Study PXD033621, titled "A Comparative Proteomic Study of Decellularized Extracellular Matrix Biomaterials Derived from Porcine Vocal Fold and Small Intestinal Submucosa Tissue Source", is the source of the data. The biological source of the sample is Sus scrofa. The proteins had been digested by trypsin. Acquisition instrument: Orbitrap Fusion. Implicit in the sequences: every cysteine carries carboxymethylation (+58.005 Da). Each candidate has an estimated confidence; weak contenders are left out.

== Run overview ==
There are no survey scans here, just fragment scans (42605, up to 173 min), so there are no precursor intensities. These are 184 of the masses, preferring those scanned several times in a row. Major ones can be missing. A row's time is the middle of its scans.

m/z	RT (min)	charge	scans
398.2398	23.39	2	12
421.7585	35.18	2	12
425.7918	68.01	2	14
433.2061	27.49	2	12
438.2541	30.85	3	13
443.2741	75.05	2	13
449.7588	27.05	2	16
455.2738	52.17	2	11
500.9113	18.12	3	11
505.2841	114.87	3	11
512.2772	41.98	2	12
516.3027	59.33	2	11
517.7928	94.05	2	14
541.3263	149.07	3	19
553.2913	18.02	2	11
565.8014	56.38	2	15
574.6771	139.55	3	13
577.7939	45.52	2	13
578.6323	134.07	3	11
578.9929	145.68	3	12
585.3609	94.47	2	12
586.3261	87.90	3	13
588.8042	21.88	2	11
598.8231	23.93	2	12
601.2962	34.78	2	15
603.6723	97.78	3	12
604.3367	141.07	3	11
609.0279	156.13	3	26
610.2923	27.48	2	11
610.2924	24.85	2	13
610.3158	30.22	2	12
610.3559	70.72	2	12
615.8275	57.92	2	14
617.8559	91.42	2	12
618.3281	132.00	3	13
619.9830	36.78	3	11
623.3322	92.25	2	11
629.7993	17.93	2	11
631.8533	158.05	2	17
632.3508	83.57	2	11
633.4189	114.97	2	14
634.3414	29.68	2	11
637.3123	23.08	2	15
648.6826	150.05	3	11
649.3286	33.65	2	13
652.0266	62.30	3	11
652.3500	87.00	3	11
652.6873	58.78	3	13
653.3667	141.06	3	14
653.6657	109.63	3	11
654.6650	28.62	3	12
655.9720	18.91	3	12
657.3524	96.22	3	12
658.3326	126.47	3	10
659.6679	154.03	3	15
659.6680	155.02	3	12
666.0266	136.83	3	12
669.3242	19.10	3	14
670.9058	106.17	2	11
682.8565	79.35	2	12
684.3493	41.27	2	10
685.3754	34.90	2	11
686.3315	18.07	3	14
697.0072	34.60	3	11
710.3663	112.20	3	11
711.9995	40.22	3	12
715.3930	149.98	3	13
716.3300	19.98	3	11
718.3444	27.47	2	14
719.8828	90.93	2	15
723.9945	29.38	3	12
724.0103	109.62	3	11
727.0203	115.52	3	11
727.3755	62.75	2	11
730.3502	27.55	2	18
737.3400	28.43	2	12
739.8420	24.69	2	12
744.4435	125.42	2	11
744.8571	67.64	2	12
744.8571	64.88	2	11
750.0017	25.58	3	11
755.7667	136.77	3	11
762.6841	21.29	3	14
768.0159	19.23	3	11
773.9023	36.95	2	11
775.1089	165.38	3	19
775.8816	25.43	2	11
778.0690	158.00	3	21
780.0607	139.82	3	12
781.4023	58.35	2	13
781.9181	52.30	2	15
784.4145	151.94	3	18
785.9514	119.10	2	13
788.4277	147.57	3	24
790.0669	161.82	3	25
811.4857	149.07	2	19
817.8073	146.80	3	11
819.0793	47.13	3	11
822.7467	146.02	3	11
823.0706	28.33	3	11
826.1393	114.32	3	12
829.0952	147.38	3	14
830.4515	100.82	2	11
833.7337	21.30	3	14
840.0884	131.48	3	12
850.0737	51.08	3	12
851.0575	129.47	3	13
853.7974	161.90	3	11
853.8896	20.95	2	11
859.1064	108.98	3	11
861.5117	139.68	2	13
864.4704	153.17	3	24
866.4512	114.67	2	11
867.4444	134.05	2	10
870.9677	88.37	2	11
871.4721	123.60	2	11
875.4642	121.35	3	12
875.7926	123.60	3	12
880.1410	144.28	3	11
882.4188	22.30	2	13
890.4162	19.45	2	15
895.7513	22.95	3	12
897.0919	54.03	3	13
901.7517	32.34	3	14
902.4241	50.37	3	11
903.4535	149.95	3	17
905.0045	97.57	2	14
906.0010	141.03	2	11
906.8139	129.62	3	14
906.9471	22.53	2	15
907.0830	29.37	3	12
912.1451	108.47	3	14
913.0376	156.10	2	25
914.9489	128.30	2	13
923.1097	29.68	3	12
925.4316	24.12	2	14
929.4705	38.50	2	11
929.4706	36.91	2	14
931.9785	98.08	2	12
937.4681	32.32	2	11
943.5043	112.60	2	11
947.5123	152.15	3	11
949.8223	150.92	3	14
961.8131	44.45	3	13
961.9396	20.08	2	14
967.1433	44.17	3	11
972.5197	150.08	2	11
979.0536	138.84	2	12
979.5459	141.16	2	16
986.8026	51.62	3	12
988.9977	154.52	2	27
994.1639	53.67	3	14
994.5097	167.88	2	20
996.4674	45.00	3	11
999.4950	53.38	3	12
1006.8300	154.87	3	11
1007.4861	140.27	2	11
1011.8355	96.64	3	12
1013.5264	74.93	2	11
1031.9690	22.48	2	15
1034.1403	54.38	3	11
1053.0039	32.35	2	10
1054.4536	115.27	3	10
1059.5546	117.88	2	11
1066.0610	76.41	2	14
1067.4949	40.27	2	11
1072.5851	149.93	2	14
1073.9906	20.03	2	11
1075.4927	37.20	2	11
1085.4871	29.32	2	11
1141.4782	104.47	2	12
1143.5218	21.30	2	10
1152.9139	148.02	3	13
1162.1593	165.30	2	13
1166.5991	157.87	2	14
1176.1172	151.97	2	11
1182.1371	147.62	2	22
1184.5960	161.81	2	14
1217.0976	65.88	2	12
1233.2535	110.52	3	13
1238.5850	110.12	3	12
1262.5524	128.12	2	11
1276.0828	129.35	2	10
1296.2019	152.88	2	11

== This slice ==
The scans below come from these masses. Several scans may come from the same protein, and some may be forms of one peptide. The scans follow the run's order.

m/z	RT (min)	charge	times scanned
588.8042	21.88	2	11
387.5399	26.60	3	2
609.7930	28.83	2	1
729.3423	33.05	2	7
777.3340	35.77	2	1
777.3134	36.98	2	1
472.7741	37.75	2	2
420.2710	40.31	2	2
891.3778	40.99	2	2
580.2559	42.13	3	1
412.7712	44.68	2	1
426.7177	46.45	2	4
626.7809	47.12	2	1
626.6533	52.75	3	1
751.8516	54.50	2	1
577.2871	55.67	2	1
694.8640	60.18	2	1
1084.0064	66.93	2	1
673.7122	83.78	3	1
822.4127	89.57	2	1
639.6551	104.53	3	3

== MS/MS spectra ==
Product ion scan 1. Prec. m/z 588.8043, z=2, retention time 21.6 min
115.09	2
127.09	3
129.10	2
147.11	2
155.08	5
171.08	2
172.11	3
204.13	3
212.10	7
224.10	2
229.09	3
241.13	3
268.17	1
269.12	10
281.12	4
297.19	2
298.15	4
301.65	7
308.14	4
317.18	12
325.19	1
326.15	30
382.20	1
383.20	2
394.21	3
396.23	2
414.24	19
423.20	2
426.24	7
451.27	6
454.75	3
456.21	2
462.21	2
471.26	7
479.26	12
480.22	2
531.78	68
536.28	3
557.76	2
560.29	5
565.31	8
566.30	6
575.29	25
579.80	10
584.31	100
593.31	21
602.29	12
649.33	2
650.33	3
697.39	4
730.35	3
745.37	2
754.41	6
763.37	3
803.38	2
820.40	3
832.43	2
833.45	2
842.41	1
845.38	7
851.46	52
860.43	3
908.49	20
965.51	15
Candidates:
  NPGNLYDKAGK | 95%
Source protein: Dolichyl-diphosphooligosaccharide--protein glycosyltransferase subunit STT3B (STT3B, A0A8D0R8H0)
Ion assignments:
115.09	2	n/a
127.09	3	n/a
129.10	2	y1-H2O
147.11	2	y1
155.08	5	n/a
171.08	2	n/a
172.11	3	n/a
204.13	3	y2
212.10	7	b2
224.10	2	n/a
229.09	3	n/a
241.13	3	a3
268.17	1	n/a
269.12	10	b3
281.12	4	n/a
297.19	2	n/a
298.15	4	n/a
301.65	7	n/a
308.14	4	n/a
317.18	12	n/a
325.19	1	n/a
326.15	30	n/a
382.20	1	n/a
383.20	2	n/a
394.21	3	n/a
396.23	2	n/a
414.24	19	n/a
423.20	2	n/a
426.24	7	n/a
451.27	6	n/a
454.75	3	y8²⁺
456.21	2	n/a
462.21	2	n/a
471.26	7	n/a
479.26	12	n/a
480.22	2	n/a
531.78	68	y10²⁺
536.28	3	n/a
557.76	2	n/a
560.29	5	n/a
565.31	8	n/a
566.30	6	n/a
575.29	25	n/a
579.80	10	precursor-H2O²⁺
584.31	100	n/a
593.31	21	n/a
602.29	12	n/a
649.33	2	n/a
650.33	3	n/a
697.39	4	n/a
730.35	3	n/a
745.37	2	n/a
754.41	6	n/a
763.37	3	n/a
803.38	2	n/a
820.40	3	n/a
832.43	2	n/a
833.45	2	n/a
842.41	1	n/a
845.38	7	n/a
851.46	52	n/a
860.43	3	n/a
908.49	20	y8
965.51	15	y9

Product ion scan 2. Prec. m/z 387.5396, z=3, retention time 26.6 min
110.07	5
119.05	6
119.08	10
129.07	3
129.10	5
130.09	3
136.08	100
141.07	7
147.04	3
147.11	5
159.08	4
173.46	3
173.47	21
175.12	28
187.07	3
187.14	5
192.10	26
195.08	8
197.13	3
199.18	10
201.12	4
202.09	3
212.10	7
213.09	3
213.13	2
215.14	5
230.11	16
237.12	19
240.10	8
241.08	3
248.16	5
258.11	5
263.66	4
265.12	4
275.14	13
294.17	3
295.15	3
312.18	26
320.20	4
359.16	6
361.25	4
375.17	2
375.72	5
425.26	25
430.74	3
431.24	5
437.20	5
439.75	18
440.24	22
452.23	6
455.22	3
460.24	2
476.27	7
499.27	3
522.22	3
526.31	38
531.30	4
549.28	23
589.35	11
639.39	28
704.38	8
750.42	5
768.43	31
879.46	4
Candidates:
  YTQELTLHR | 99%
Source protein: Integrin alpha-6 (A0A8D0U0F9)
Ion assignments:
110.07	5	imm. H
119.05	6	n/a
119.08	10	n/a
129.07	3	n/a
129.10	5	n/a
130.09	3	n/a
136.08	100	imm. Y
141.07	7	n/a
147.04	3	n/a
147.11	5	n/a
159.08	4	n/a
173.46	3	n/a
173.47	21	n/a
175.12	28	y1
187.07	3	n/a
187.14	5	int LT-CO
192.10	26	n/a
195.08	8	n/a
197.13	3	int LT-H2O
199.18	10	n/a
201.12	4	n/a
202.09	3	n/a
212.10	7	int TQ-H2O
213.09	3	n/a
213.13	2	y3²⁺
215.14	5	int LT
230.11	16	int TQ
237.12	19	a2
240.10	8	int QE-H2O
241.08	3	n/a
248.16	5	n/a
258.11	5	int QE
263.66	4	y4²⁺
265.12	4	b2
275.14	13	n/a
294.17	3	y2-H2O
295.15	3	y2-NH3
312.18	26	y2
320.20	4	y5²⁺
359.16	6	int TQE
361.25	4	n/a
375.17	2	b3-H2O
375.72	5	y6-H2O²⁺
425.26	25	y3
430.74	3	n/a
431.24	5	n/a
437.20	5	n/a
439.75	18	y7-H2O²⁺
440.24	22	y7-NH3²⁺
452.23	6	n/a
455.22	3	n/a
460.24	2	n/a
476.27	7	n/a
499.27	3	y8²⁺
522.22	3	b4
526.31	38	y4
531.30	4	n/a
549.28	23	n/a
589.35	11	n/a
639.39	28	y5
704.38	8	n/a
750.42	5	y6-H2O
768.43	31	y6
879.46	4	y7-NH3

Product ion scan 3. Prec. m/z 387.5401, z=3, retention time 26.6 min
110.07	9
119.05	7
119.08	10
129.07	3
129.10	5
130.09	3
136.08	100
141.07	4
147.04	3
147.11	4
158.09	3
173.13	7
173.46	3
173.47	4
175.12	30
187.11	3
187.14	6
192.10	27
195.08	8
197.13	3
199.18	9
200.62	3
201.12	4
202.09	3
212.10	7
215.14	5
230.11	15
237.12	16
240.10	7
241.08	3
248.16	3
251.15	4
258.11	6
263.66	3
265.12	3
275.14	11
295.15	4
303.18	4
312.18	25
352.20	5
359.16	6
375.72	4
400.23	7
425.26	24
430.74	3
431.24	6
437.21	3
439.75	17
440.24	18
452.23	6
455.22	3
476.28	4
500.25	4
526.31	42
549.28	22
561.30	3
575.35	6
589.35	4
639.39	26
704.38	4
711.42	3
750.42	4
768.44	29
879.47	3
The same precursor as scan 2 and at about the same time. The peaks in common include scan 2's b2, y1, y2, y3, y4, y4²⁺, y5 and y6.
Candidates:
  YTQELTLHR | 99%
Source protein: Integrin alpha-6 (A0A8D0U0F9)
Ion assignments:
110.07	9	imm. H
119.05	7	n/a
119.08	10	n/a
129.07	3	n/a
129.10	5	n/a
130.09	3	n/a
136.08	100	imm. Y
141.07	4	n/a
147.04	3	n/a
147.11	4	n/a
158.09	3	y1-NH3
173.13	7	n/a
173.46	3	n/a
173.47	4	n/a
175.12	30	y1
187.11	3	n/a
187.14	6	int LT-CO
192.10	27	n/a
195.08	8	n/a
197.13	3	int LT-H2O
199.18	9	n/a
200.62	3	n/a
201.12	4	n/a
202.09	3	n/a
212.10	7	int TQ-H2O
215.14	5	int LT
230.11	15	int TQ
237.12	16	a2
240.10	7	int QE-H2O
241.08	3	n/a
248.16	3	n/a
251.15	4	int LH
258.11	6	int QE
263.66	3	y4²⁺
265.12	3	b2
275.14	11	n/a
295.15	4	y2-NH3
303.18	4	n/a
312.18	25	y2
352.20	5	n/a
359.16	6	int TQE
375.72	4	y6-H2O²⁺
400.23	7	n/a
425.26	24	y3
430.74	3	n/a
431.24	6	n/a
437.21	3	n/a
439.75	17	y7-H2O²⁺
440.24	18	y7-NH3²⁺
452.23	6	n/a
455.22	3	n/a
476.28	4	n/a
500.25	4	n/a
526.31	42	y4
549.28	22	n/a
561.30	3	n/a
575.35	6	n/a
589.35	4	n/a
639.39	26	y5
704.38	4	n/a
711.42	3	n/a
750.42	4	y6-H2O
768.44	29	y6
879.47	3	y7-NH3

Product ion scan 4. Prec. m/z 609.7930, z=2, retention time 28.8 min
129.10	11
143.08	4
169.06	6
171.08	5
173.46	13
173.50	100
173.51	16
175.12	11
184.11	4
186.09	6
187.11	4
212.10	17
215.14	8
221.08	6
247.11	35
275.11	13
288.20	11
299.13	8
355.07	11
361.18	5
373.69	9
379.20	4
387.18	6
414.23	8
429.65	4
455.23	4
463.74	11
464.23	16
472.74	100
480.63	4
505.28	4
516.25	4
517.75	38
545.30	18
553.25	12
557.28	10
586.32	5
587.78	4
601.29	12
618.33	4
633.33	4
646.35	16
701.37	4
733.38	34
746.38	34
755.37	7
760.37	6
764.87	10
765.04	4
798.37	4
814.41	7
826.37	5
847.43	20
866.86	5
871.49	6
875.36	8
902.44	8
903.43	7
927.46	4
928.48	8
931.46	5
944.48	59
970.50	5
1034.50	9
Candidates:
  LCPNSTGAEIR | 99%
Source protein: 26S proteasome regulatory subunit 7 (PSMC2, A0A8D0VT21)
Ion assignments:
129.10	11	n/a
143.08	4	n/a
169.06	6	n/a
171.08	5	n/a
173.46	13	n/a
173.50	100	n/a
173.51	16	n/a
175.12	11	y1
184.11	4	int PN-CO
186.09	6	n/a
187.11	4	n/a
212.10	17	int PN
215.14	8	n/a
221.08	6	n/a
247.11	35	a2
275.11	13	b2
288.20	11	y2
299.13	8	int PNS
355.07	11	n/a
361.18	5	n/a
373.69	9	n/a
379.20	4	n/a
387.18	6	n/a
414.23	8	n/a
429.65	4	n/a
455.23	4	n/a
463.74	11	y9-H2O²⁺
464.23	16	y9-NH3²⁺
472.74	100	y9²⁺
480.63	4	n/a
505.28	4	n/a
516.25	4	n/a
517.75	38	n/a
545.30	18	y5
553.25	12	y10²⁺
557.28	10	n/a
586.32	5	n/a
587.78	4	n/a
601.29	12	precursor-NH3²⁺
618.33	4	n/a
633.33	4	n/a
646.35	16	y6
701.37	4	n/a
733.38	34	y7
746.38	34	n/a
755.37	7	n/a
760.37	6	n/a
764.87	10	n/a
765.04	4	n/a
798.37	4	n/a
814.41	7	n/a
826.37	5	n/a
847.43	20	y8
866.86	5	n/a
871.49	6	n/a
875.36	8	n/a
902.44	8	n/a
903.43	7	n/a
927.46	4	y9-NH3
928.48	8	n/a
931.46	5	n/a
944.48	59	y9
970.50	5	n/a
1034.50	9	n/a

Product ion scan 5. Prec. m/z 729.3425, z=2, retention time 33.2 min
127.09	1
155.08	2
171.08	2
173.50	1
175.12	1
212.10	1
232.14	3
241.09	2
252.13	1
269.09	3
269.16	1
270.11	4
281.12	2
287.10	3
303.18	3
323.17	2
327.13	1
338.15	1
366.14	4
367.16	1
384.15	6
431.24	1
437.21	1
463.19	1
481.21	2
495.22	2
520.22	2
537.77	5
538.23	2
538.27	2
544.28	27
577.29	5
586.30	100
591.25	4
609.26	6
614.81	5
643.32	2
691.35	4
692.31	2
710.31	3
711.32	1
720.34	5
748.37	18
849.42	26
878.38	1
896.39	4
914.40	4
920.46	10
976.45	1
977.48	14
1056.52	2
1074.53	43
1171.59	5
Candidates: no confident match

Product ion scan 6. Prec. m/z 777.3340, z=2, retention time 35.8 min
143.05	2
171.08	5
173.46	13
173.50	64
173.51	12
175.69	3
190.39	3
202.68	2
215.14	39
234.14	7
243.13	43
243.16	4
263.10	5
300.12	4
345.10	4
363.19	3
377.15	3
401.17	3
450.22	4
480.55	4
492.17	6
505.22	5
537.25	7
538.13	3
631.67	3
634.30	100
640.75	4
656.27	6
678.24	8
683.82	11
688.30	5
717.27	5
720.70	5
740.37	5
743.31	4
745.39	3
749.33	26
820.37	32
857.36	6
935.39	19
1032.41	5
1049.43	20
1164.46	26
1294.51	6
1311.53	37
Candidates:
  IEFDNDADPSSESK | 99%
Source protein: Integrin alpha-6 (A0A8D0U0F9)
Ion assignments:
143.05	2	n/a
171.08	5	n/a
173.46	13	n/a
173.50	64	n/a
173.51	12	n/a
175.69	3	n/a
190.39	3	n/a
202.68	2	n/a
215.14	39	a2
234.14	7	y2
243.13	43	b2
243.16	4	n/a
263.10	5	int FD
300.12	4	int DPS
345.10	4	int DND
363.19	3	y3
377.15	3	int FDN
401.17	3	n/a
450.22	4	y4
480.55	4	n/a
492.17	6	int FDND
505.22	5	b4
537.25	7	y5
538.13	3	n/a
631.67	3	n/a
634.30	100	y6
640.75	4	n/a
656.27	6	y12²⁺
678.24	8	n/a
683.82	11	n/a
688.30	5	n/a
717.27	5	b6-NH3
720.70	5	n/a
740.37	5	n/a
743.31	4	n/a
745.39	3	n/a
749.33	26	y7
820.37	32	y8
857.36	6	n/a
935.39	19	y9
1032.41	5	y10-NH3
1049.43	20	y10
1164.46	26	y11
1294.51	6	y12-NH3
1311.53	37	y12

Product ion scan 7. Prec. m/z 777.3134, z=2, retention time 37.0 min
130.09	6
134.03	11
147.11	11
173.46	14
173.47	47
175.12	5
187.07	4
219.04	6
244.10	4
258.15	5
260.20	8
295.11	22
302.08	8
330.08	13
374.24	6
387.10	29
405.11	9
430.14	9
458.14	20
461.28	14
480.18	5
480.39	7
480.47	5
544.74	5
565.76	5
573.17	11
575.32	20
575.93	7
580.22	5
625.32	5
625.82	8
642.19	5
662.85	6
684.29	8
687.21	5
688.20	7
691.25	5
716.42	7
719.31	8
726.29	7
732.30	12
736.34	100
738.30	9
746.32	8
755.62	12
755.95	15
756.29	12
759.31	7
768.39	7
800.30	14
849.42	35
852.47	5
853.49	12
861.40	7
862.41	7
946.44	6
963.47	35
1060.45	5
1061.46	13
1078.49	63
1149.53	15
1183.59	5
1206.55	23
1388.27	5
Candidates:
  EGCGADNICNSNLK | 99%
Source protein: Integrin alpha-6 (A0A8D0U0F9)
Ion assignments:
130.09	6	y1-NH3
134.03	11	n/a
147.11	11	y1
173.46	14	n/a
173.47	47	n/a
175.12	5	n/a
187.07	4	b2
219.04	6	int GC
244.10	4	int GAD
258.15	5	n/a
260.20	8	y2
295.11	22	n/a
302.08	8	n/a
330.08	13	b3-H2O
374.24	6	y3
387.10	29	b4-H2O
405.11	9	b4
430.14	9	n/a
458.14	20	b5-H2O
461.28	14	y4
480.18	5	n/a
480.39	7	n/a
480.47	5	n/a
544.74	5	n/a
565.76	5	n/a
573.17	11	b6-H2O
575.32	20	y5
575.93	7	n/a
580.22	5	n/a
625.32	5	n/a
625.82	8	n/a
642.19	5	n/a
662.85	6	n/a
684.29	8	y12²⁺
687.21	5	b7-H2O
688.20	7	b7-NH3
691.25	5	n/a
716.42	7	n/a
719.31	8	y6-NH3
726.29	7	n/a
732.30	12	n/a
736.34	100	y6
738.30	9	n/a
746.32	8	n/a
755.62	12	n/a
755.95	15	n/a
756.29	12	n/a
759.31	7	n/a
768.39	7	n/a
800.30	14	b8-H2O
849.42	35	y7
852.47	5	n/a
853.49	12	n/a
861.40	7	n/a
862.41	7	n/a
946.44	6	y8-NH3
963.47	35	y8
1060.45	5	n/a
1061.46	13	y9-NH3
1078.49	63	y9
1149.53	15	y10
1183.59	5	n/a
1206.55	23	y11
1388.27	5	n/a

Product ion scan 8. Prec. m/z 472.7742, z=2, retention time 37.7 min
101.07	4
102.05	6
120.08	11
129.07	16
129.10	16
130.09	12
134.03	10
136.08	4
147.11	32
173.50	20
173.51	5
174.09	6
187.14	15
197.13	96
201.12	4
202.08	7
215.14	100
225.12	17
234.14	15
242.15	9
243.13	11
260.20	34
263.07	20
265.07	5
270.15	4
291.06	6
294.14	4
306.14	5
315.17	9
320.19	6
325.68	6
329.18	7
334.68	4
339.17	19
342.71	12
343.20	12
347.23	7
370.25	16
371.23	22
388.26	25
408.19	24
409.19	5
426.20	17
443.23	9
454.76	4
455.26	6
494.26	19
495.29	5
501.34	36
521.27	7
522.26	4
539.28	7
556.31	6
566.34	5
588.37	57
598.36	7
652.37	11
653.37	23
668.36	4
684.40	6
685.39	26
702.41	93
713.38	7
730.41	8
Candidates:
  EINSLQLK | 99%
Source protein: Integrin alpha-6 (A0A8D0U0F9)
Ion assignments:
101.07	4	imm. Q
102.05	6	a1
120.08	11	n/a
129.07	16	n/a
129.10	16	y1-H2O
130.09	12	y1-NH3
134.03	10	n/a
136.08	4	n/a
147.11	32	y1
173.50	20	n/a
173.51	5	n/a
174.09	6	int NS-CO
187.14	15	n/a
197.13	96	n/a
201.12	4	int SL
202.08	7	int NS
215.14	100	a2
225.12	17	b2-H2O
234.14	15	n/a
242.15	9	int LQ
243.13	11	b2
260.20	34	y2
263.07	20	n/a
265.07	5	n/a
270.15	4	n/a
291.06	6	n/a
294.14	4	n/a
306.14	5	n/a
315.17	9	int INS
320.19	6	n/a
325.68	6	n/a
329.18	7	a3
334.68	4	n/a
339.17	19	b3-H2O
342.71	12	y6-H2O²⁺
343.20	12	y6-NH3²⁺
347.23	7	n/a
370.25	16	y3-H2O
371.23	22	y3-NH3
388.26	25	y3
408.19	24	n/a
409.19	5	n/a
426.20	17	b4-H2O
443.23	9	int NSLQ
454.76	4	n/a
455.26	6	n/a
494.26	19	n/a
495.29	5	n/a
501.34	36	y4
521.27	7	n/a
522.26	4	n/a
539.28	7	b5-H2O
556.31	6	n/a
566.34	5	n/a
588.37	57	y5
598.36	7	n/a
652.37	11	n/a
653.37	23	n/a
668.36	4	n/a
684.40	6	y6-H2O
685.39	26	y6-NH3
702.41	93	y6
713.38	7	n/a
730.41	8	n/a

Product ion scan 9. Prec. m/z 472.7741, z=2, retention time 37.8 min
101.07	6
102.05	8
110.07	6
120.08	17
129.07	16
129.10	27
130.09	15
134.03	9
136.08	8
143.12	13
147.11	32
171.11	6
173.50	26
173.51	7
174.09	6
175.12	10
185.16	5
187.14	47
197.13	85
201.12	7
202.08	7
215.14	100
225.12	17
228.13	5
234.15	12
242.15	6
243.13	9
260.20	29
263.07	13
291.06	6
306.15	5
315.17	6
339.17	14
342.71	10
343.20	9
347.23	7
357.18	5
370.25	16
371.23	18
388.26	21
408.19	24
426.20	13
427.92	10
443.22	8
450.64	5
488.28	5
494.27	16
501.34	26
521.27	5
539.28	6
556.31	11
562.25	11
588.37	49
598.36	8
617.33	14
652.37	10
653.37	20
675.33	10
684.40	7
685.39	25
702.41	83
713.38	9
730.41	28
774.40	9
The same precursor as scan 8 and at about the same time. Shared peaks include that scan's b2, y1, y2, y3, y4, y5 and y6.
Candidates:
  EINSLQLK | 99%
Source protein: Integrin alpha-6 (A0A8D0U0F9)
Ion assignments:
101.07	6	imm. Q
102.05	8	a1
110.07	6	n/a
120.08	17	n/a
129.07	16	n/a
129.10	27	y1-H2O
130.09	15	y1-NH3
134.03	9	n/a
136.08	8	n/a
143.12	13	n/a
147.11	32	y1
171.11	6	n/a
173.50	26	n/a
173.51	7	n/a
174.09	6	int NS-CO
175.12	10	n/a
185.16	5	n/a
187.14	47	n/a
197.13	85	n/a
201.12	7	int SL
202.08	7	int NS
215.14	100	a2
225.12	17	b2-H2O
228.13	5	int IN
234.15	12	n/a
242.15	6	int LQ
243.13	9	b2
260.20	29	y2
263.07	13	n/a
291.06	6	n/a
306.15	5	n/a
315.17	6	int INS
339.17	14	b3-H2O
342.71	10	y6-H2O²⁺
343.20	9	y6-NH3²⁺
347.23	7	n/a
357.18	5	b3
370.25	16	y3-H2O
371.23	18	y3-NH3
388.26	21	y3
408.19	24	n/a
426.20	13	b4-H2O
427.92	10	n/a
443.22	8	int NSLQ
450.64	5	n/a
488.28	5	n/a
494.27	16	n/a
501.34	26	y4
521.27	5	n/a
539.28	6	b5-H2O
556.31	11	n/a
562.25	11	n/a
588.37	49	y5
598.36	8	n/a
617.33	14	n/a
652.37	10	n/a
653.37	20	n/a
675.33	10	n/a
684.40	7	y6-H2O
685.39	25	y6-NH3
702.41	83	y6
713.38	9	n/a
730.41	28	n/a
774.40	9	n/a

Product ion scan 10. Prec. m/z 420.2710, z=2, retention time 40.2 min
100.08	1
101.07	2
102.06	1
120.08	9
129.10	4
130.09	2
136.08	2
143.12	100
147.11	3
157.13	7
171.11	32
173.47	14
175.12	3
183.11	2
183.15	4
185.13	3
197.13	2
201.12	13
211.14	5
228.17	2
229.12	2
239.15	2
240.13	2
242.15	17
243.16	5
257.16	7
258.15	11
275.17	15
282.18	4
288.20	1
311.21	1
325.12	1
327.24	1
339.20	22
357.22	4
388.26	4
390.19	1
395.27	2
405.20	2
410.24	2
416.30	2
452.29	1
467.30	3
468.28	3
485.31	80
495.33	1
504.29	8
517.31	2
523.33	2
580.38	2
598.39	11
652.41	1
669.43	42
Candidates:
  AVALPLQK | 99%
Source protein: Integrin alpha-6 (A0A8D0U0F9)
Ion assignments:
100.08	1	n/a
101.07	2	imm. Q
102.06	1	n/a
120.08	9	n/a
129.10	4	y1-H2O
130.09	2	y1-NH3
136.08	2	n/a
143.12	100	a2
147.11	3	y1
157.13	7	int AL-CO
171.11	32	b2
173.47	14	n/a
175.12	3	n/a
183.11	2	n/a
183.15	4	int LP-CO
185.13	3	int AL
197.13	2	n/a
201.12	13	n/a
211.14	5	int LP
228.17	2	n/a
229.12	2	n/a
239.15	2	n/a
240.13	2	n/a
242.15	17	b3
243.16	5	y4²⁺
257.16	7	y2-H2O
258.15	11	y2-NH3
275.17	15	y2
282.18	4	int ALP
288.20	1	n/a
311.21	1	n/a
325.12	1	n/a
327.24	1	n/a
339.20	22	int PLQ
357.22	4	n/a
388.26	4	y3
390.19	1	n/a
395.27	2	int ALPL
405.20	2	n/a
410.24	2	n/a
416.30	2	n/a
452.29	1	b5
467.30	3	y4-H2O
468.28	3	y4-NH3
485.31	80	y4
495.33	1	n/a
504.29	8	n/a
517.31	2	n/a
523.33	2	n/a
580.38	2	n/a
598.39	11	y5
652.41	1	y6-NH3
669.43	42	y6

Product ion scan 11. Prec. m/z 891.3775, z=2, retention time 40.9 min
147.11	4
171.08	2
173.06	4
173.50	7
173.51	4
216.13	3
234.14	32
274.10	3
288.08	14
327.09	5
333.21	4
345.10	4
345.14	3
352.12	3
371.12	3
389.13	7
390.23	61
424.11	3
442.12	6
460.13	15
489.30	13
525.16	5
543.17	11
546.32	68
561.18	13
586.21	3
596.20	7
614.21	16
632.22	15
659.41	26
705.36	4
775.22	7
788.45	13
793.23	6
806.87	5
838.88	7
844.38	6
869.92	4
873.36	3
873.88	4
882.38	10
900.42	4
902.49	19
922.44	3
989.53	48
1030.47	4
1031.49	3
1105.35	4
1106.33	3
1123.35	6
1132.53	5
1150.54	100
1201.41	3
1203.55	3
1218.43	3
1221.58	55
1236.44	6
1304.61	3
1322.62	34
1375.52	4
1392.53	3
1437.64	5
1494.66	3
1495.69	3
Candidates: no confident match

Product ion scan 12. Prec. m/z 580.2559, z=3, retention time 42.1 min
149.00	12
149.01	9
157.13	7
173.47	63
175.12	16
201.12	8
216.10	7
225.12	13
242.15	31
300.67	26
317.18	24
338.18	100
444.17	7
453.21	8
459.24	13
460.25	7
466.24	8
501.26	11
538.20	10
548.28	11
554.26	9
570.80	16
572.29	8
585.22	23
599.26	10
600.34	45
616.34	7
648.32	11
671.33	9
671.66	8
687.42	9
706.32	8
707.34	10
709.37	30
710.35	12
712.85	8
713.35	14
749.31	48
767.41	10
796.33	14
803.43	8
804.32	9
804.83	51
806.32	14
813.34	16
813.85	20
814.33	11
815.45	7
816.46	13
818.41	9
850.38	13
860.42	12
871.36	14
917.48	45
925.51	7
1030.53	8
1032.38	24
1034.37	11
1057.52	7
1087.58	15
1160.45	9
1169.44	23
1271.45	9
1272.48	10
Candidates:
  IQNTLHCCGVTDYR | 99%
Source protein: Tetraspanin (TSPAN6, A0A4X1W4N2)
Ion assignments:
149.00	12	n/a
149.01	9	n/a
157.13	7	n/a
173.47	63	n/a
175.12	16	y1
201.12	8	n/a
216.10	7	n/a
225.12	13	b2-NH3
242.15	31	b2
300.67	26	n/a
317.18	24	n/a
338.18	100	y2
444.17	7	n/a
453.21	8	y3
459.24	13	n/a
460.25	7	n/a
466.24	8	n/a
501.26	11	n/a
538.20	10	n/a
548.28	11	n/a
554.26	9	y4
570.80	16	n/a
572.29	8	n/a
585.22	23	y9²⁺
599.26	10	n/a
600.34	45	n/a
616.34	7	n/a
648.32	11	n/a
671.33	9	n/a
671.66	8	n/a
687.42	9	n/a
706.32	8	n/a
707.34	10	n/a
709.37	30	n/a
710.35	12	y6
712.85	8	n/a
713.35	14	n/a
749.31	48	y12²⁺
767.41	10	n/a
796.33	14	n/a
803.43	8	n/a
804.32	9	n/a
804.83	51	y13-NH3²⁺
806.32	14	n/a
813.34	16	y13²⁺
813.85	20	y13²⁺ 13C
814.33	11	n/a
815.45	7	n/a
816.46	13	n/a
818.41	9	n/a
850.38	13	b7-H2O
860.42	12	n/a
871.36	14	y7
917.48	45	n/a
925.51	7	n/a
1030.53	8	n/a
1032.38	24	y8
1034.37	11	n/a
1057.52	7	n/a
1087.58	15	n/a
1160.45	9	n/a
1169.44	23	y9
1271.45	9	n/a
1272.48	10	n/a

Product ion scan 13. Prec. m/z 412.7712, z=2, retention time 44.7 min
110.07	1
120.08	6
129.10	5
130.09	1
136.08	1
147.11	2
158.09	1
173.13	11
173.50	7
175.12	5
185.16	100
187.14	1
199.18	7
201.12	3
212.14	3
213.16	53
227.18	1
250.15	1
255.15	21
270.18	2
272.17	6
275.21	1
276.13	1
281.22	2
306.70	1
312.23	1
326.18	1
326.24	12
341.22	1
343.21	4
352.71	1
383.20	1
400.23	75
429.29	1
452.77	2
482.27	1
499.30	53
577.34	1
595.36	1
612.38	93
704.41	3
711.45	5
Candidates:
  LVLVGAPR | 99%
Source protein: Integrin alpha-6 (A0A8D0U0F9)
Ion assignments:
110.07	1	n/a
120.08	6	n/a
129.10	5	n/a
130.09	1	n/a
136.08	1	n/a
147.11	2	n/a
158.09	1	y1-NH3
173.13	11	n/a
173.50	7	n/a
175.12	5	y1
185.16	100	a2
187.14	1	n/a
199.18	7	n/a
201.12	3	n/a
212.14	3	n/a
213.16	53	b2
227.18	1	n/a
250.15	1	y5²⁺
255.15	21	y2-NH3
270.18	2	int LVG
272.17	6	y2
275.21	1	n/a
276.13	1	n/a
281.22	2	n/a
306.70	1	y6²⁺
312.23	1	int VLV
326.18	1	y3-NH3
326.24	12	b3
341.22	1	int LVGA
343.21	4	y3
352.71	1	n/a
383.20	1	y4-NH3
400.23	75	y4
429.29	1	n/a
452.77	2	n/a
482.27	1	y5-NH3
499.30	53	y5
577.34	1	n/a
595.36	1	y6-NH3
612.38	93	y6
704.41	3	n/a
711.45	5	y7

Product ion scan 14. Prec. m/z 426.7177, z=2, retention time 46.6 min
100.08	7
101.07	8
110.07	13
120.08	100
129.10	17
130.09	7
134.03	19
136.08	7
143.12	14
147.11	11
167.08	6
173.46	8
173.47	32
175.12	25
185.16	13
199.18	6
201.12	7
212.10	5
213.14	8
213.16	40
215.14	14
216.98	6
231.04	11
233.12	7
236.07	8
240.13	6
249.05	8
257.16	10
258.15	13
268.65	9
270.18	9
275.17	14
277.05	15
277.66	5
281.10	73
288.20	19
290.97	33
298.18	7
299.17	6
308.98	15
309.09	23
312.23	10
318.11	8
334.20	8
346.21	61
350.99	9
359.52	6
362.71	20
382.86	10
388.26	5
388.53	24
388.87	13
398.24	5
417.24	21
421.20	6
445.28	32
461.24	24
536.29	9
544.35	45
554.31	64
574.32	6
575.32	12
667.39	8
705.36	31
Candidates:
  FCVGLQK | 99%
Source protein: Creatine kinase M-type (CKM, Q5XLD3)
Ion assignments:
100.08	7	n/a
101.07	8	imm. Q
110.07	13	n/a
120.08	100	imm. F
129.10	17	y1-H2O
130.09	7	y1-NH3
134.03	19	n/a
136.08	7	n/a
143.12	14	n/a
147.11	11	y1
167.08	6	n/a
173.46	8	n/a
173.47	32	n/a
175.12	25	n/a
185.16	13	n/a
199.18	6	n/a
201.12	7	n/a
212.10	5	n/a
213.14	8	n/a
213.16	40	n/a
215.14	14	n/a
216.98	6	n/a
231.04	11	n/a
233.12	7	n/a
236.07	8	n/a
240.13	6	n/a
249.05	8	n/a
257.16	10	y2-H2O
258.15	13	y2-NH3
268.65	9	n/a
270.18	9	int VGL
275.17	14	y2
277.05	15	n/a
277.66	5	n/a
281.10	73	a2
288.20	19	n/a
290.97	33	n/a
298.18	7	n/a
299.17	6	int GLQ
308.98	15	n/a
309.09	23	b2
312.23	10	n/a
318.11	8	int CVG
334.20	8	n/a
346.21	61	n/a
350.99	9	n/a
359.52	6	n/a
362.71	20	n/a
382.86	10	n/a
388.26	5	y3
388.53	24	n/a
388.87	13	n/a
398.24	5	int VGLQ
417.24	21	n/a
421.20	6	n/a
445.28	32	y4
461.24	24	n/a
536.29	9	n/a
544.35	45	y5
554.31	64	n/a
574.32	6	n/a
575.32	12	n/a
667.39	8	n/a
705.36	31	y6

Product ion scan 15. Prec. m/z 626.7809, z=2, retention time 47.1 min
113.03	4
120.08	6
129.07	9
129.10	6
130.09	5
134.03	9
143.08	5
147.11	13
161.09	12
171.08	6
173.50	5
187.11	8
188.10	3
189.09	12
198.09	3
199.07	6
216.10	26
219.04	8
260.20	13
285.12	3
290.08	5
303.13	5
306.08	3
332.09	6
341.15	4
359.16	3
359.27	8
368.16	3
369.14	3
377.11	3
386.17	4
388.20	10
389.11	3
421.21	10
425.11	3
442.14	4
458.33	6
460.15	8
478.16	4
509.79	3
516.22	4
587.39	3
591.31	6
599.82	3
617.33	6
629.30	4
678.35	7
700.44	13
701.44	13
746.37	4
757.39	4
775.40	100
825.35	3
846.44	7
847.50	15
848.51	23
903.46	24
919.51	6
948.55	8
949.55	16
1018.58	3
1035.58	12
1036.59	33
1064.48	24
Candidates:
  TSCGAPSGICLK | 99%
Source protein: Integrin alpha-6 (A0A8D0U0F9)
Ion assignments:
113.03	4	n/a
120.08	6	n/a
129.07	9	int GA
129.10	6	y1-H2O
130.09	5	y1-NH3
134.03	9	n/a
143.08	5	n/a
147.11	13	y1
161.09	12	a2
171.08	6	b2-H2O
173.50	5	n/a
187.11	8	n/a
188.10	3	n/a
189.09	12	b2
198.09	3	n/a
199.07	6	n/a
216.10	26	n/a
219.04	8	int CG
260.20	13	y2
285.12	3	n/a
290.08	5	int CGA
303.13	5	n/a
306.08	3	int SCG
332.09	6	b3-H2O
341.15	4	n/a
359.16	3	n/a
359.27	8	n/a
368.16	3	n/a
369.14	3	n/a
377.11	3	int SCGA
386.17	4	n/a
388.20	10	y7²⁺
389.11	3	b4-H2O
421.21	10	y3
425.11	3	n/a
442.14	4	n/a
458.33	6	n/a
460.15	8	b5-H2O
478.16	4	b5
509.79	3	n/a
516.22	4	int PSGIC
587.39	3	n/a
591.31	6	y5
599.82	3	n/a
617.33	6	n/a
629.30	4	int PSGICL
678.35	7	y6
700.44	13	n/a
701.44	13	n/a
746.37	4	n/a
757.39	4	y7-H2O
775.40	100	y7
825.35	3	n/a
846.44	7	y8
847.50	15	n/a
848.51	23	n/a
903.46	24	y9
919.51	6	n/a
948.55	8	n/a
949.55	16	n/a
1018.58	3	n/a
1035.58	12	n/a
1036.59	33	n/a
1064.48	24	y10
Likely also present: TNSTFNQVVLK, 2+, precursor 625.84. Ions: b2 216.10, b3 303.13, y3 359.27, y4 458.33, y6 700.44, y7 847.50, y8 948.55, y9 1035.58

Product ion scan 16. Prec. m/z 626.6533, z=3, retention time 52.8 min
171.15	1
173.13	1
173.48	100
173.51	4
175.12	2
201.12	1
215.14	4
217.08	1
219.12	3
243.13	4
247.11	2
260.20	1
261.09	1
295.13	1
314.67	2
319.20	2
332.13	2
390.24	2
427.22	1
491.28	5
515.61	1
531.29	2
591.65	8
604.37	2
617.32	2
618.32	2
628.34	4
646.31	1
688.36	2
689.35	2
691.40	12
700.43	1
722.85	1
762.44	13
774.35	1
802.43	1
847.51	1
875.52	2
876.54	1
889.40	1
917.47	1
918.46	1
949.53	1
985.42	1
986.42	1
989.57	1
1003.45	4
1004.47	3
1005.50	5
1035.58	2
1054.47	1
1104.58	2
Candidates:
  LETTSNQDNLASITATAK | 99%
Source protein: Integrin alpha-6 (A0A8D0U0F9)
Ion assignments:
171.15	1	n/a
173.13	1	n/a
173.48	100	n/a
173.51	4	n/a
175.12	2	n/a
201.12	1	y2-NH3
215.14	4	a2
217.08	1	n/a
219.12	3	n/a
243.13	4	b2
247.11	2	n/a
260.20	1	n/a
261.09	1	n/a
295.13	1	n/a
314.67	2	n/a
319.20	2	y3
332.13	2	n/a
390.24	2	y4
427.22	1	b4-H2O
491.28	5	y5
515.61	1	n/a
531.29	2	n/a
591.65	8	n/a
604.37	2	y6
617.32	2	n/a
618.32	2	n/a
628.34	4	n/a
646.31	1	b6
688.36	2	n/a
689.35	2	n/a
691.40	12	y7
700.43	1	n/a
722.85	1	n/a
762.44	13	y8
774.35	1	b7
802.43	1	n/a
847.51	1	n/a
875.52	2	y9
876.54	1	n/a
889.40	1	b8
917.47	1	n/a
918.46	1	n/a
949.53	1	n/a
985.42	1	b9-H2O
986.42	1	b9-NH3
989.57	1	y10
1003.45	4	b9
1004.47	3	n/a
1005.50	5	n/a
1035.58	2	n/a
1054.47	1	n/a
1104.58	2	y11

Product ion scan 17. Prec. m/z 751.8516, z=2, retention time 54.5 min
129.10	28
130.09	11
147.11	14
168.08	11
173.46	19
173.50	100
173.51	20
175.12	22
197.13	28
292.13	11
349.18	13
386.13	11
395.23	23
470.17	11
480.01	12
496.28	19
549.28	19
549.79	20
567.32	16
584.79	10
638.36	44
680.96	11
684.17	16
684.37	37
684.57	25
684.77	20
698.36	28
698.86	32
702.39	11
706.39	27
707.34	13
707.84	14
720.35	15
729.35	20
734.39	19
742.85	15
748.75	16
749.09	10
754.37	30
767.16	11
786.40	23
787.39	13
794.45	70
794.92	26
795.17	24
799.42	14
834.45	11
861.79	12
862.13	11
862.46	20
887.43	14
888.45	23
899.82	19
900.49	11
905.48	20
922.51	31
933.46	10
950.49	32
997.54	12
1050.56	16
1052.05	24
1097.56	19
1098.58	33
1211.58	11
Candidates:
  FGSCQQGVAATFTK | 99%
Source protein: Integrin alpha-6 (A0A8D0U0F9)
Ion assignments:
129.10	28	y1-H2O
130.09	11	y1-NH3
147.11	14	y1
168.08	11	n/a
173.46	19	n/a
173.50	100	n/a
173.51	20	n/a
175.12	22	n/a
197.13	28	n/a
292.13	11	b3
349.18	13	n/a
386.13	11	n/a
395.23	23	y3
470.17	11	n/a
480.01	12	n/a
496.28	19	y4
549.28	19	n/a
549.79	20	n/a
567.32	16	y5
584.79	10	n/a
638.36	44	y6
680.96	11	n/a
684.17	16	n/a
684.37	37	n/a
684.57	25	n/a
684.77	20	n/a
698.36	28	n/a
698.86	32	n/a
702.39	11	n/a
706.39	27	n/a
707.34	13	n/a
707.84	14	n/a
720.35	15	n/a
729.35	20	n/a
734.39	19	n/a
742.85	15	precursor-H2O²⁺
748.75	16	n/a
749.09	10	n/a
754.37	30	n/a
767.16	11	n/a
786.40	23	n/a
787.39	13	n/a
794.45	70	y8
794.92	26	n/a
795.17	24	n/a
799.42	14	n/a
834.45	11	n/a
861.79	12	n/a
862.13	11	n/a
862.46	20	n/a
887.43	14	n/a
888.45	23	n/a
899.82	19	n/a
900.49	11	n/a
905.48	20	y9-NH3
922.51	31	y9
933.46	10	n/a
950.49	32	n/a
997.54	12	n/a
1050.56	16	y10
1052.05	24	n/a
1097.56	19	n/a
1098.58	33	n/a
1211.58	11	y11

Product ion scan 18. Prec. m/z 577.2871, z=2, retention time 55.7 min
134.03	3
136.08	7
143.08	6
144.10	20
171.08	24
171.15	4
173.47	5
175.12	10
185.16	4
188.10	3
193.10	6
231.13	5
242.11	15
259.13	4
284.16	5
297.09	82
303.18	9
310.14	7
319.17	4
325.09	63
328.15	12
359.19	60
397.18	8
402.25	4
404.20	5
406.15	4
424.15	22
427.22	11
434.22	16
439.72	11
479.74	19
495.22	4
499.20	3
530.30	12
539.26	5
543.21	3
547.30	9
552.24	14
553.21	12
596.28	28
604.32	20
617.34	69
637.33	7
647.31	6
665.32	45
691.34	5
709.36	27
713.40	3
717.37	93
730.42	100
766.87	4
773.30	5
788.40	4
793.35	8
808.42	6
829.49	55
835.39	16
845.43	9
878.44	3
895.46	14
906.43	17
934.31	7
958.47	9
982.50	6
Candidates:
  CYVLSQNLR | 99%
Source protein: Integrin alpha-6 (A0A8D0U0F9)
Ion assignments:
134.03	3	a1
136.08	7	imm. Y
143.08	6	n/a
144.10	20	n/a
171.08	24	n/a
171.15	4	n/a
173.47	5	n/a
175.12	10	y1
185.16	4	n/a
188.10	3	n/a
193.10	6	n/a
231.13	5	n/a
242.11	15	n/a
259.13	4	n/a
284.16	5	n/a
297.09	82	a2
303.18	9	n/a
310.14	7	n/a
319.17	4	n/a
325.09	63	b2
328.15	12	n/a
359.19	60	n/a
397.18	8	n/a
402.25	4	y3
404.20	5	n/a
406.15	4	b3-H2O
424.15	22	b3
427.22	11	n/a
434.22	16	n/a
439.72	11	n/a
479.74	19	n/a
495.22	4	n/a
499.20	3	n/a
530.30	12	y4
539.26	5	n/a
543.21	3	n/a
547.30	9	n/a
552.24	14	n/a
553.21	12	n/a
596.28	28	n/a
604.32	20	n/a
617.34	69	y5
637.33	7	n/a
647.31	6	n/a
665.32	45	n/a
691.34	5	n/a
709.36	27	n/a
713.40	3	y6-NH3
717.37	93	n/a
730.42	100	y6
766.87	4	n/a
773.30	5	n/a
788.40	4	n/a
793.35	8	n/a
808.42	6	n/a
829.49	55	y7
835.39	16	n/a
845.43	9	n/a
878.44	3	n/a
895.46	14	n/a
906.43	17	n/a
934.31	7	n/a
958.47	9	n/a
982.50	6	n/a

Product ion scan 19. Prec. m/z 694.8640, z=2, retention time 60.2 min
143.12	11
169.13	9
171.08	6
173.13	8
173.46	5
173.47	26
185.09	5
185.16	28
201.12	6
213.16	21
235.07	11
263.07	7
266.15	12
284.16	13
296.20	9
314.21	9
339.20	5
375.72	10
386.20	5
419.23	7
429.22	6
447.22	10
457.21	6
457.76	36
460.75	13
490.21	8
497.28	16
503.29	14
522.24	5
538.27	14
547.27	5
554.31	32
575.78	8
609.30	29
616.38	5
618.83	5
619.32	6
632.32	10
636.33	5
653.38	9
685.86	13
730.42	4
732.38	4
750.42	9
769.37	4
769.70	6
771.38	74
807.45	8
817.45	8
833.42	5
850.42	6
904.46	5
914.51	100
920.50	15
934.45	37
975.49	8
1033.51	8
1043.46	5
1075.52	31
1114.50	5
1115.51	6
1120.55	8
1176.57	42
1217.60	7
Candidates:
  VLTCPSNLGTGLR | 99%
Source protein: Creatine kinase M-type (CKM, Q5XLD3)
Ion assignments:
143.12	11	n/a
169.13	9	n/a
171.08	6	n/a
173.13	8	n/a
173.46	5	n/a
173.47	26	n/a
185.09	5	n/a
185.16	28	a2
201.12	6	n/a
213.16	21	b2
235.07	11	n/a
263.07	7	n/a
266.15	12	n/a
284.16	13	n/a
296.20	9	b3-H2O
314.21	9	b3
339.20	5	n/a
375.72	10	n/a
386.20	5	n/a
419.23	7	n/a
429.22	6	n/a
447.22	10	n/a
457.21	6	b4-H2O
457.76	36	y9²⁺
460.75	13	n/a
490.21	8	n/a
497.28	16	n/a
503.29	14	y5
522.24	5	n/a
538.27	14	y10²⁺
547.27	5	n/a
554.31	32	n/a
575.78	8	n/a
609.30	29	n/a
616.38	5	y6
618.83	5	n/a
619.32	6	n/a
632.32	10	n/a
636.33	5	y12-H2O²⁺
653.38	9	n/a
685.86	13	precursor-H2O²⁺
730.42	4	y7
732.38	4	n/a
750.42	9	n/a
769.37	4	n/a
769.70	6	n/a
771.38	74	n/a
807.45	8	n/a
817.45	8	y8
833.42	5	n/a
850.42	6	n/a
904.46	5	n/a
914.51	100	y9
920.50	15	n/a
934.45	37	n/a
975.49	8	n/a
1033.51	8	n/a
1043.46	5	n/a
1075.52	31	y10
1114.50	5	n/a
1115.51	6	n/a
1120.55	8	n/a
1176.57	42	y11
1217.60	7	n/a

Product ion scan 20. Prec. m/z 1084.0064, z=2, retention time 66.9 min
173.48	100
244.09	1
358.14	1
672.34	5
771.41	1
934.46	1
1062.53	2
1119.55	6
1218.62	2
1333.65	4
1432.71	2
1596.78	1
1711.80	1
Candidates:
  NENVDYVDVGGAYVGPTQNR | 99%
Source protein: Amine oxidase [flavin-containing] A (MAOA, Q6Q2J0)
Ion assignments:
173.48	100	n/a
244.09	1	b2
358.14	1	b3
672.34	5	y6
771.41	1	y7
934.46	1	n/a
1062.53	2	y10
1119.55	6	y11
1218.62	2	y12
1333.65	4	y13
1432.71	2	y14
1596.78	1	n/a
1711.80	1	n/a

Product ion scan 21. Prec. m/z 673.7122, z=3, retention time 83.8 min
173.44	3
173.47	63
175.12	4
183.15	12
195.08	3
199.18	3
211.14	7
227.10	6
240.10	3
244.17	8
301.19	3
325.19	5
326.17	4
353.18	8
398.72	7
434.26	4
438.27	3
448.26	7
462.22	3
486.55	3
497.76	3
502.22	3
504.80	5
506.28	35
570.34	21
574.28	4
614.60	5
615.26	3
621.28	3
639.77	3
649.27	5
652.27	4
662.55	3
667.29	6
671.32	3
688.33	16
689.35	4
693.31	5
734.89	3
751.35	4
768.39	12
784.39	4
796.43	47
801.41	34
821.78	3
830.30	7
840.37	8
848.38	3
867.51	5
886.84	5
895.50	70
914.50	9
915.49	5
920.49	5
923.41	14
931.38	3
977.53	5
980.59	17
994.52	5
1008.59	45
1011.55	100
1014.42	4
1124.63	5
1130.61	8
Candidates:
  RVNSLPEVLPILNSNEPK | 99%
Source protein: Integrin alpha-6 (A0A8D0U0F9)
Ion assignments:
173.44	3	n/a
173.47	63	n/a
175.12	4	n/a
183.15	12	int LP-CO
195.08	3	n/a
199.18	3	n/a
211.14	7	int LP
227.10	6	int PE
240.10	3	n/a
244.17	8	y2
301.19	3	n/a
325.19	5	n/a
326.17	4	int PEV
353.18	8	n/a
398.72	7	b7²⁺
434.26	4	n/a
438.27	3	int PILN
448.26	7	b8²⁺
462.22	3	n/a
486.55	3	n/a
497.76	3	y9-NH3²⁺
502.22	3	n/a
504.80	5	b9²⁺
506.28	35	y9²⁺
570.34	21	b5
574.28	4	y5
614.60	5	n/a
615.26	3	n/a
621.28	3	n/a
639.77	3	n/a
649.27	5	n/a
652.27	4	n/a
662.55	3	n/a
667.29	6	n/a
671.32	3	n/a
688.33	16	y6
689.35	4	n/a
693.31	5	n/a
734.89	3	n/a
751.35	4	n/a
768.39	12	n/a
784.39	4	y7-NH3
796.43	47	b7
801.41	34	y7
821.78	3	n/a
830.30	7	n/a
840.37	8	n/a
848.38	3	n/a
867.51	5	n/a
886.84	5	n/a
895.50	70	b8
914.50	9	y8
915.49	5	n/a
920.49	5	n/a
923.41	14	n/a
931.38	3	n/a
977.53	5	n/a
980.59	17	a9
994.52	5	y9-NH3
1008.59	45	b9
1011.55	100	y9
1014.42	4	n/a
1124.63	5	y10
1130.61	8	n/a

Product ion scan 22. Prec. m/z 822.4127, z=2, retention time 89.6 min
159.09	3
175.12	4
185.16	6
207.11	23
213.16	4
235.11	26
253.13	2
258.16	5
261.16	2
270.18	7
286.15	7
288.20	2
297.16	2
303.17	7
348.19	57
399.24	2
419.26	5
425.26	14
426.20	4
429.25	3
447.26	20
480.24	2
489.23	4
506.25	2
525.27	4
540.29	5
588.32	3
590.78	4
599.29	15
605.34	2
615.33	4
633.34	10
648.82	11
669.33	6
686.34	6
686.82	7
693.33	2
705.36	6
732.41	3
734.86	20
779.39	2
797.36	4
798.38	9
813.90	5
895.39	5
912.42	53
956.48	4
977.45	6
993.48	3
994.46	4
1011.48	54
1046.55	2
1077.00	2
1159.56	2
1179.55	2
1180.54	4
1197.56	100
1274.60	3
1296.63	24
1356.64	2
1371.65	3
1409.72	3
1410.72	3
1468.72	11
Candidates:
  SFLVWVNEEDHLR | 99%
Source protein: Creatine kinase M-type (CKM, Q5XLD3)
Ion assignments:
159.09	3	imm. W
175.12	4	y1
185.16	6	int LV-CO
207.11	23	a2
213.16	4	int LV
235.11	26	b2
253.13	2	n/a
258.16	5	int VW-CO
261.16	2	int FL
270.18	7	n/a
286.15	7	int VW
288.20	2	y2
297.16	2	n/a
303.17	7	n/a
348.19	57	b3
399.24	2	int LVW
419.26	5	a4
425.26	14	y3
426.20	4	n/a
429.25	3	b4-H2O
447.26	20	b4
480.24	2	n/a
489.23	4	n/a
506.25	2	y8²⁺
525.27	4	n/a
540.29	5	y4
588.32	3	n/a
590.78	4	y9-NH3²⁺
599.29	15	y9²⁺
605.34	2	a5
615.33	4	b5-H2O
633.34	10	b5
648.82	11	y10²⁺
669.33	6	y5
686.34	6	n/a
686.82	7	n/a
693.33	2	n/a
705.36	6	y11²⁺
732.41	3	b6
734.86	20	n/a
779.39	2	n/a
797.36	4	n/a
798.38	9	y6
813.90	5	precursor-NH3²⁺
895.39	5	y7-NH3
912.42	53	y7
956.48	4	n/a
977.45	6	n/a
993.48	3	y8-H2O
994.46	4	y8-NH3
1011.48	54	y8
1046.55	2	n/a
1077.00	2	n/a
1159.56	2	n/a
1179.55	2	y9-H2O
1180.54	4	y9-NH3
1197.56	100	y9
1274.60	3	n/a
1296.63	24	y10
1356.64	2	n/a
1371.65	3	n/a
1409.72	3	y11
1410.72	3	y11 13C
1468.72	11	n/a

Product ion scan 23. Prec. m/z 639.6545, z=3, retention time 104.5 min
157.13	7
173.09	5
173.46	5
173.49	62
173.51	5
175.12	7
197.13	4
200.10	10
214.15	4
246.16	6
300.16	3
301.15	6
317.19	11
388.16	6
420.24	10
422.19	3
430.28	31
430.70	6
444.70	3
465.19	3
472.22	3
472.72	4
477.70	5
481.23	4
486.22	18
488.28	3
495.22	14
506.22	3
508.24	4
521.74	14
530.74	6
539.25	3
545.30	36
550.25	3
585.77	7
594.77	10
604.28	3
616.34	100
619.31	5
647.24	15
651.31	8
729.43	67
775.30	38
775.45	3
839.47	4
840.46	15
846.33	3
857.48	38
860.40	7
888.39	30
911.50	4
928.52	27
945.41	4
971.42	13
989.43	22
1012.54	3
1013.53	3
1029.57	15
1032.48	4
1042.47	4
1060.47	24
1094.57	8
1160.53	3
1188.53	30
Candidates:
  CDRVDQLTAQLADLAAR | 99%
Source protein: Vinculin (VCL, P26234)
Ion assignments:
157.13	7	n/a
173.09	5	int TA
173.46	5	n/a
173.49	62	n/a
173.51	5	n/a
175.12	7	y1
197.13	4	n/a
200.10	10	int AQ
214.15	4	n/a
246.16	6	y2
300.16	3	y6-NH3²⁺
301.15	6	int TAQ
317.19	11	y3
388.16	6	b6²⁺
420.24	10	y8-H2O²⁺
422.19	3	n/a
430.28	31	y4
430.70	6	n/a
444.70	3	b7²⁺
465.19	3	n/a
472.22	3	n/a
472.72	4	n/a
477.70	5	n/a
481.23	4	n/a
486.22	18	b8-H2O²⁺
488.28	3	n/a
495.22	14	b8²⁺
506.22	3	n/a
508.24	4	n/a
521.74	14	b9-H2O²⁺
530.74	6	b9²⁺
539.25	3	n/a
545.30	36	y5
550.25	3	n/a
585.77	7	b10-H2O²⁺
594.77	10	b10²⁺
604.28	3	n/a
616.34	100	y6
619.31	5	n/a
647.24	15	b5
651.31	8	b11²⁺
729.43	67	y7
775.30	38	b6
775.45	3	n/a
839.47	4	y8-H2O
840.46	15	y8-NH3
846.33	3	n/a
857.48	38	y8
860.40	7	a7
888.39	30	b7
911.50	4	n/a
928.52	27	y9
945.41	4	n/a
971.42	13	b8-H2O
989.43	22	b8
1012.54	3	y10-NH3
1013.53	3	y10-NH3 13C
1029.57	15	y10
1032.48	4	a9
1042.47	4	n/a
1060.47	24	b9
1094.57	8	n/a
1160.53	3	a10
1188.53	30	b10

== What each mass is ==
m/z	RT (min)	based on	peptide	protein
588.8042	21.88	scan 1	NPGNLYDKAGK	STT3B
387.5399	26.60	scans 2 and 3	YTQELTLHR	Integrin alpha-6 (A0A8D0U0F9)
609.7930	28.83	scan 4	LCPNSTGAEIR	PSMC2
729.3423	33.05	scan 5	unknown	-
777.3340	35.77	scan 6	IEFDNDADPSSESK	Integrin alpha-6 (A0A8D0U0F9)
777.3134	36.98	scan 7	EGCGADNICNSNLK	Integrin alpha-6 (A0A8D0U0F9)
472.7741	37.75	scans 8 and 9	EINSLQLK	Integrin alpha-6 (A0A8D0U0F9)
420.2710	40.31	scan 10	AVALPLQK	Integrin alpha-6 (A0A8D0U0F9)
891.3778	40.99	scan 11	unknown	-
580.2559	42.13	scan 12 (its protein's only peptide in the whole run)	IQNTLHCCGVTDYR	TSPAN6 (rests on one peptide)
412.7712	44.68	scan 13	LVLVGAPR	Integrin alpha-6 (A0A8D0U0F9)
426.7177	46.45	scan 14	FCVGLQK	CKM
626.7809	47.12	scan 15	TSCGAPSGICLK	Integrin alpha-6 (A0A8D0U0F9)
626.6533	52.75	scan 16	LETTSNQDNLASITATAK	Integrin alpha-6 (A0A8D0U0F9)
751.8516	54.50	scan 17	FGSCQQGVAATFTK	Integrin alpha-6 (A0A8D0U0F9)
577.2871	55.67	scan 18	CYVLSQNLR	Integrin alpha-6 (A0A8D0U0F9)
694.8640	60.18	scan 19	VLTCPSNLGTGLR	CKM
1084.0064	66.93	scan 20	NENVDYVDVGGAYVGPTQNR	MAOA
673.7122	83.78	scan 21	RVNSLPEVLPILNSNEPK	Integrin alpha-6 (A0A8D0U0F9)
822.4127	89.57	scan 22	SFLVWVNEEDHLR	CKM
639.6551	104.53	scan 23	CDRVDQLTAQLADLAAR	VCL

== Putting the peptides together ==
- Scans 2, 3, 6, 7, 8, 9, 10, 13, 15, 16, 17, 18 and 21: 11 peptides of Integrin alpha-6 (A0A8D0U0F9). These scans cover residues 61-76, 97-110, 154-162, 185-198, 526-537, 587-595, 635-652, 663-676, 812-829 and 925-932 of its 1130 residues.
- Scans 14, 19 and 22: 3 peptides of Creatine kinase M-type (CKM, Q5XLD3). These scans cover residues 224-236, 253-259 and 280-292 of its 381 residues.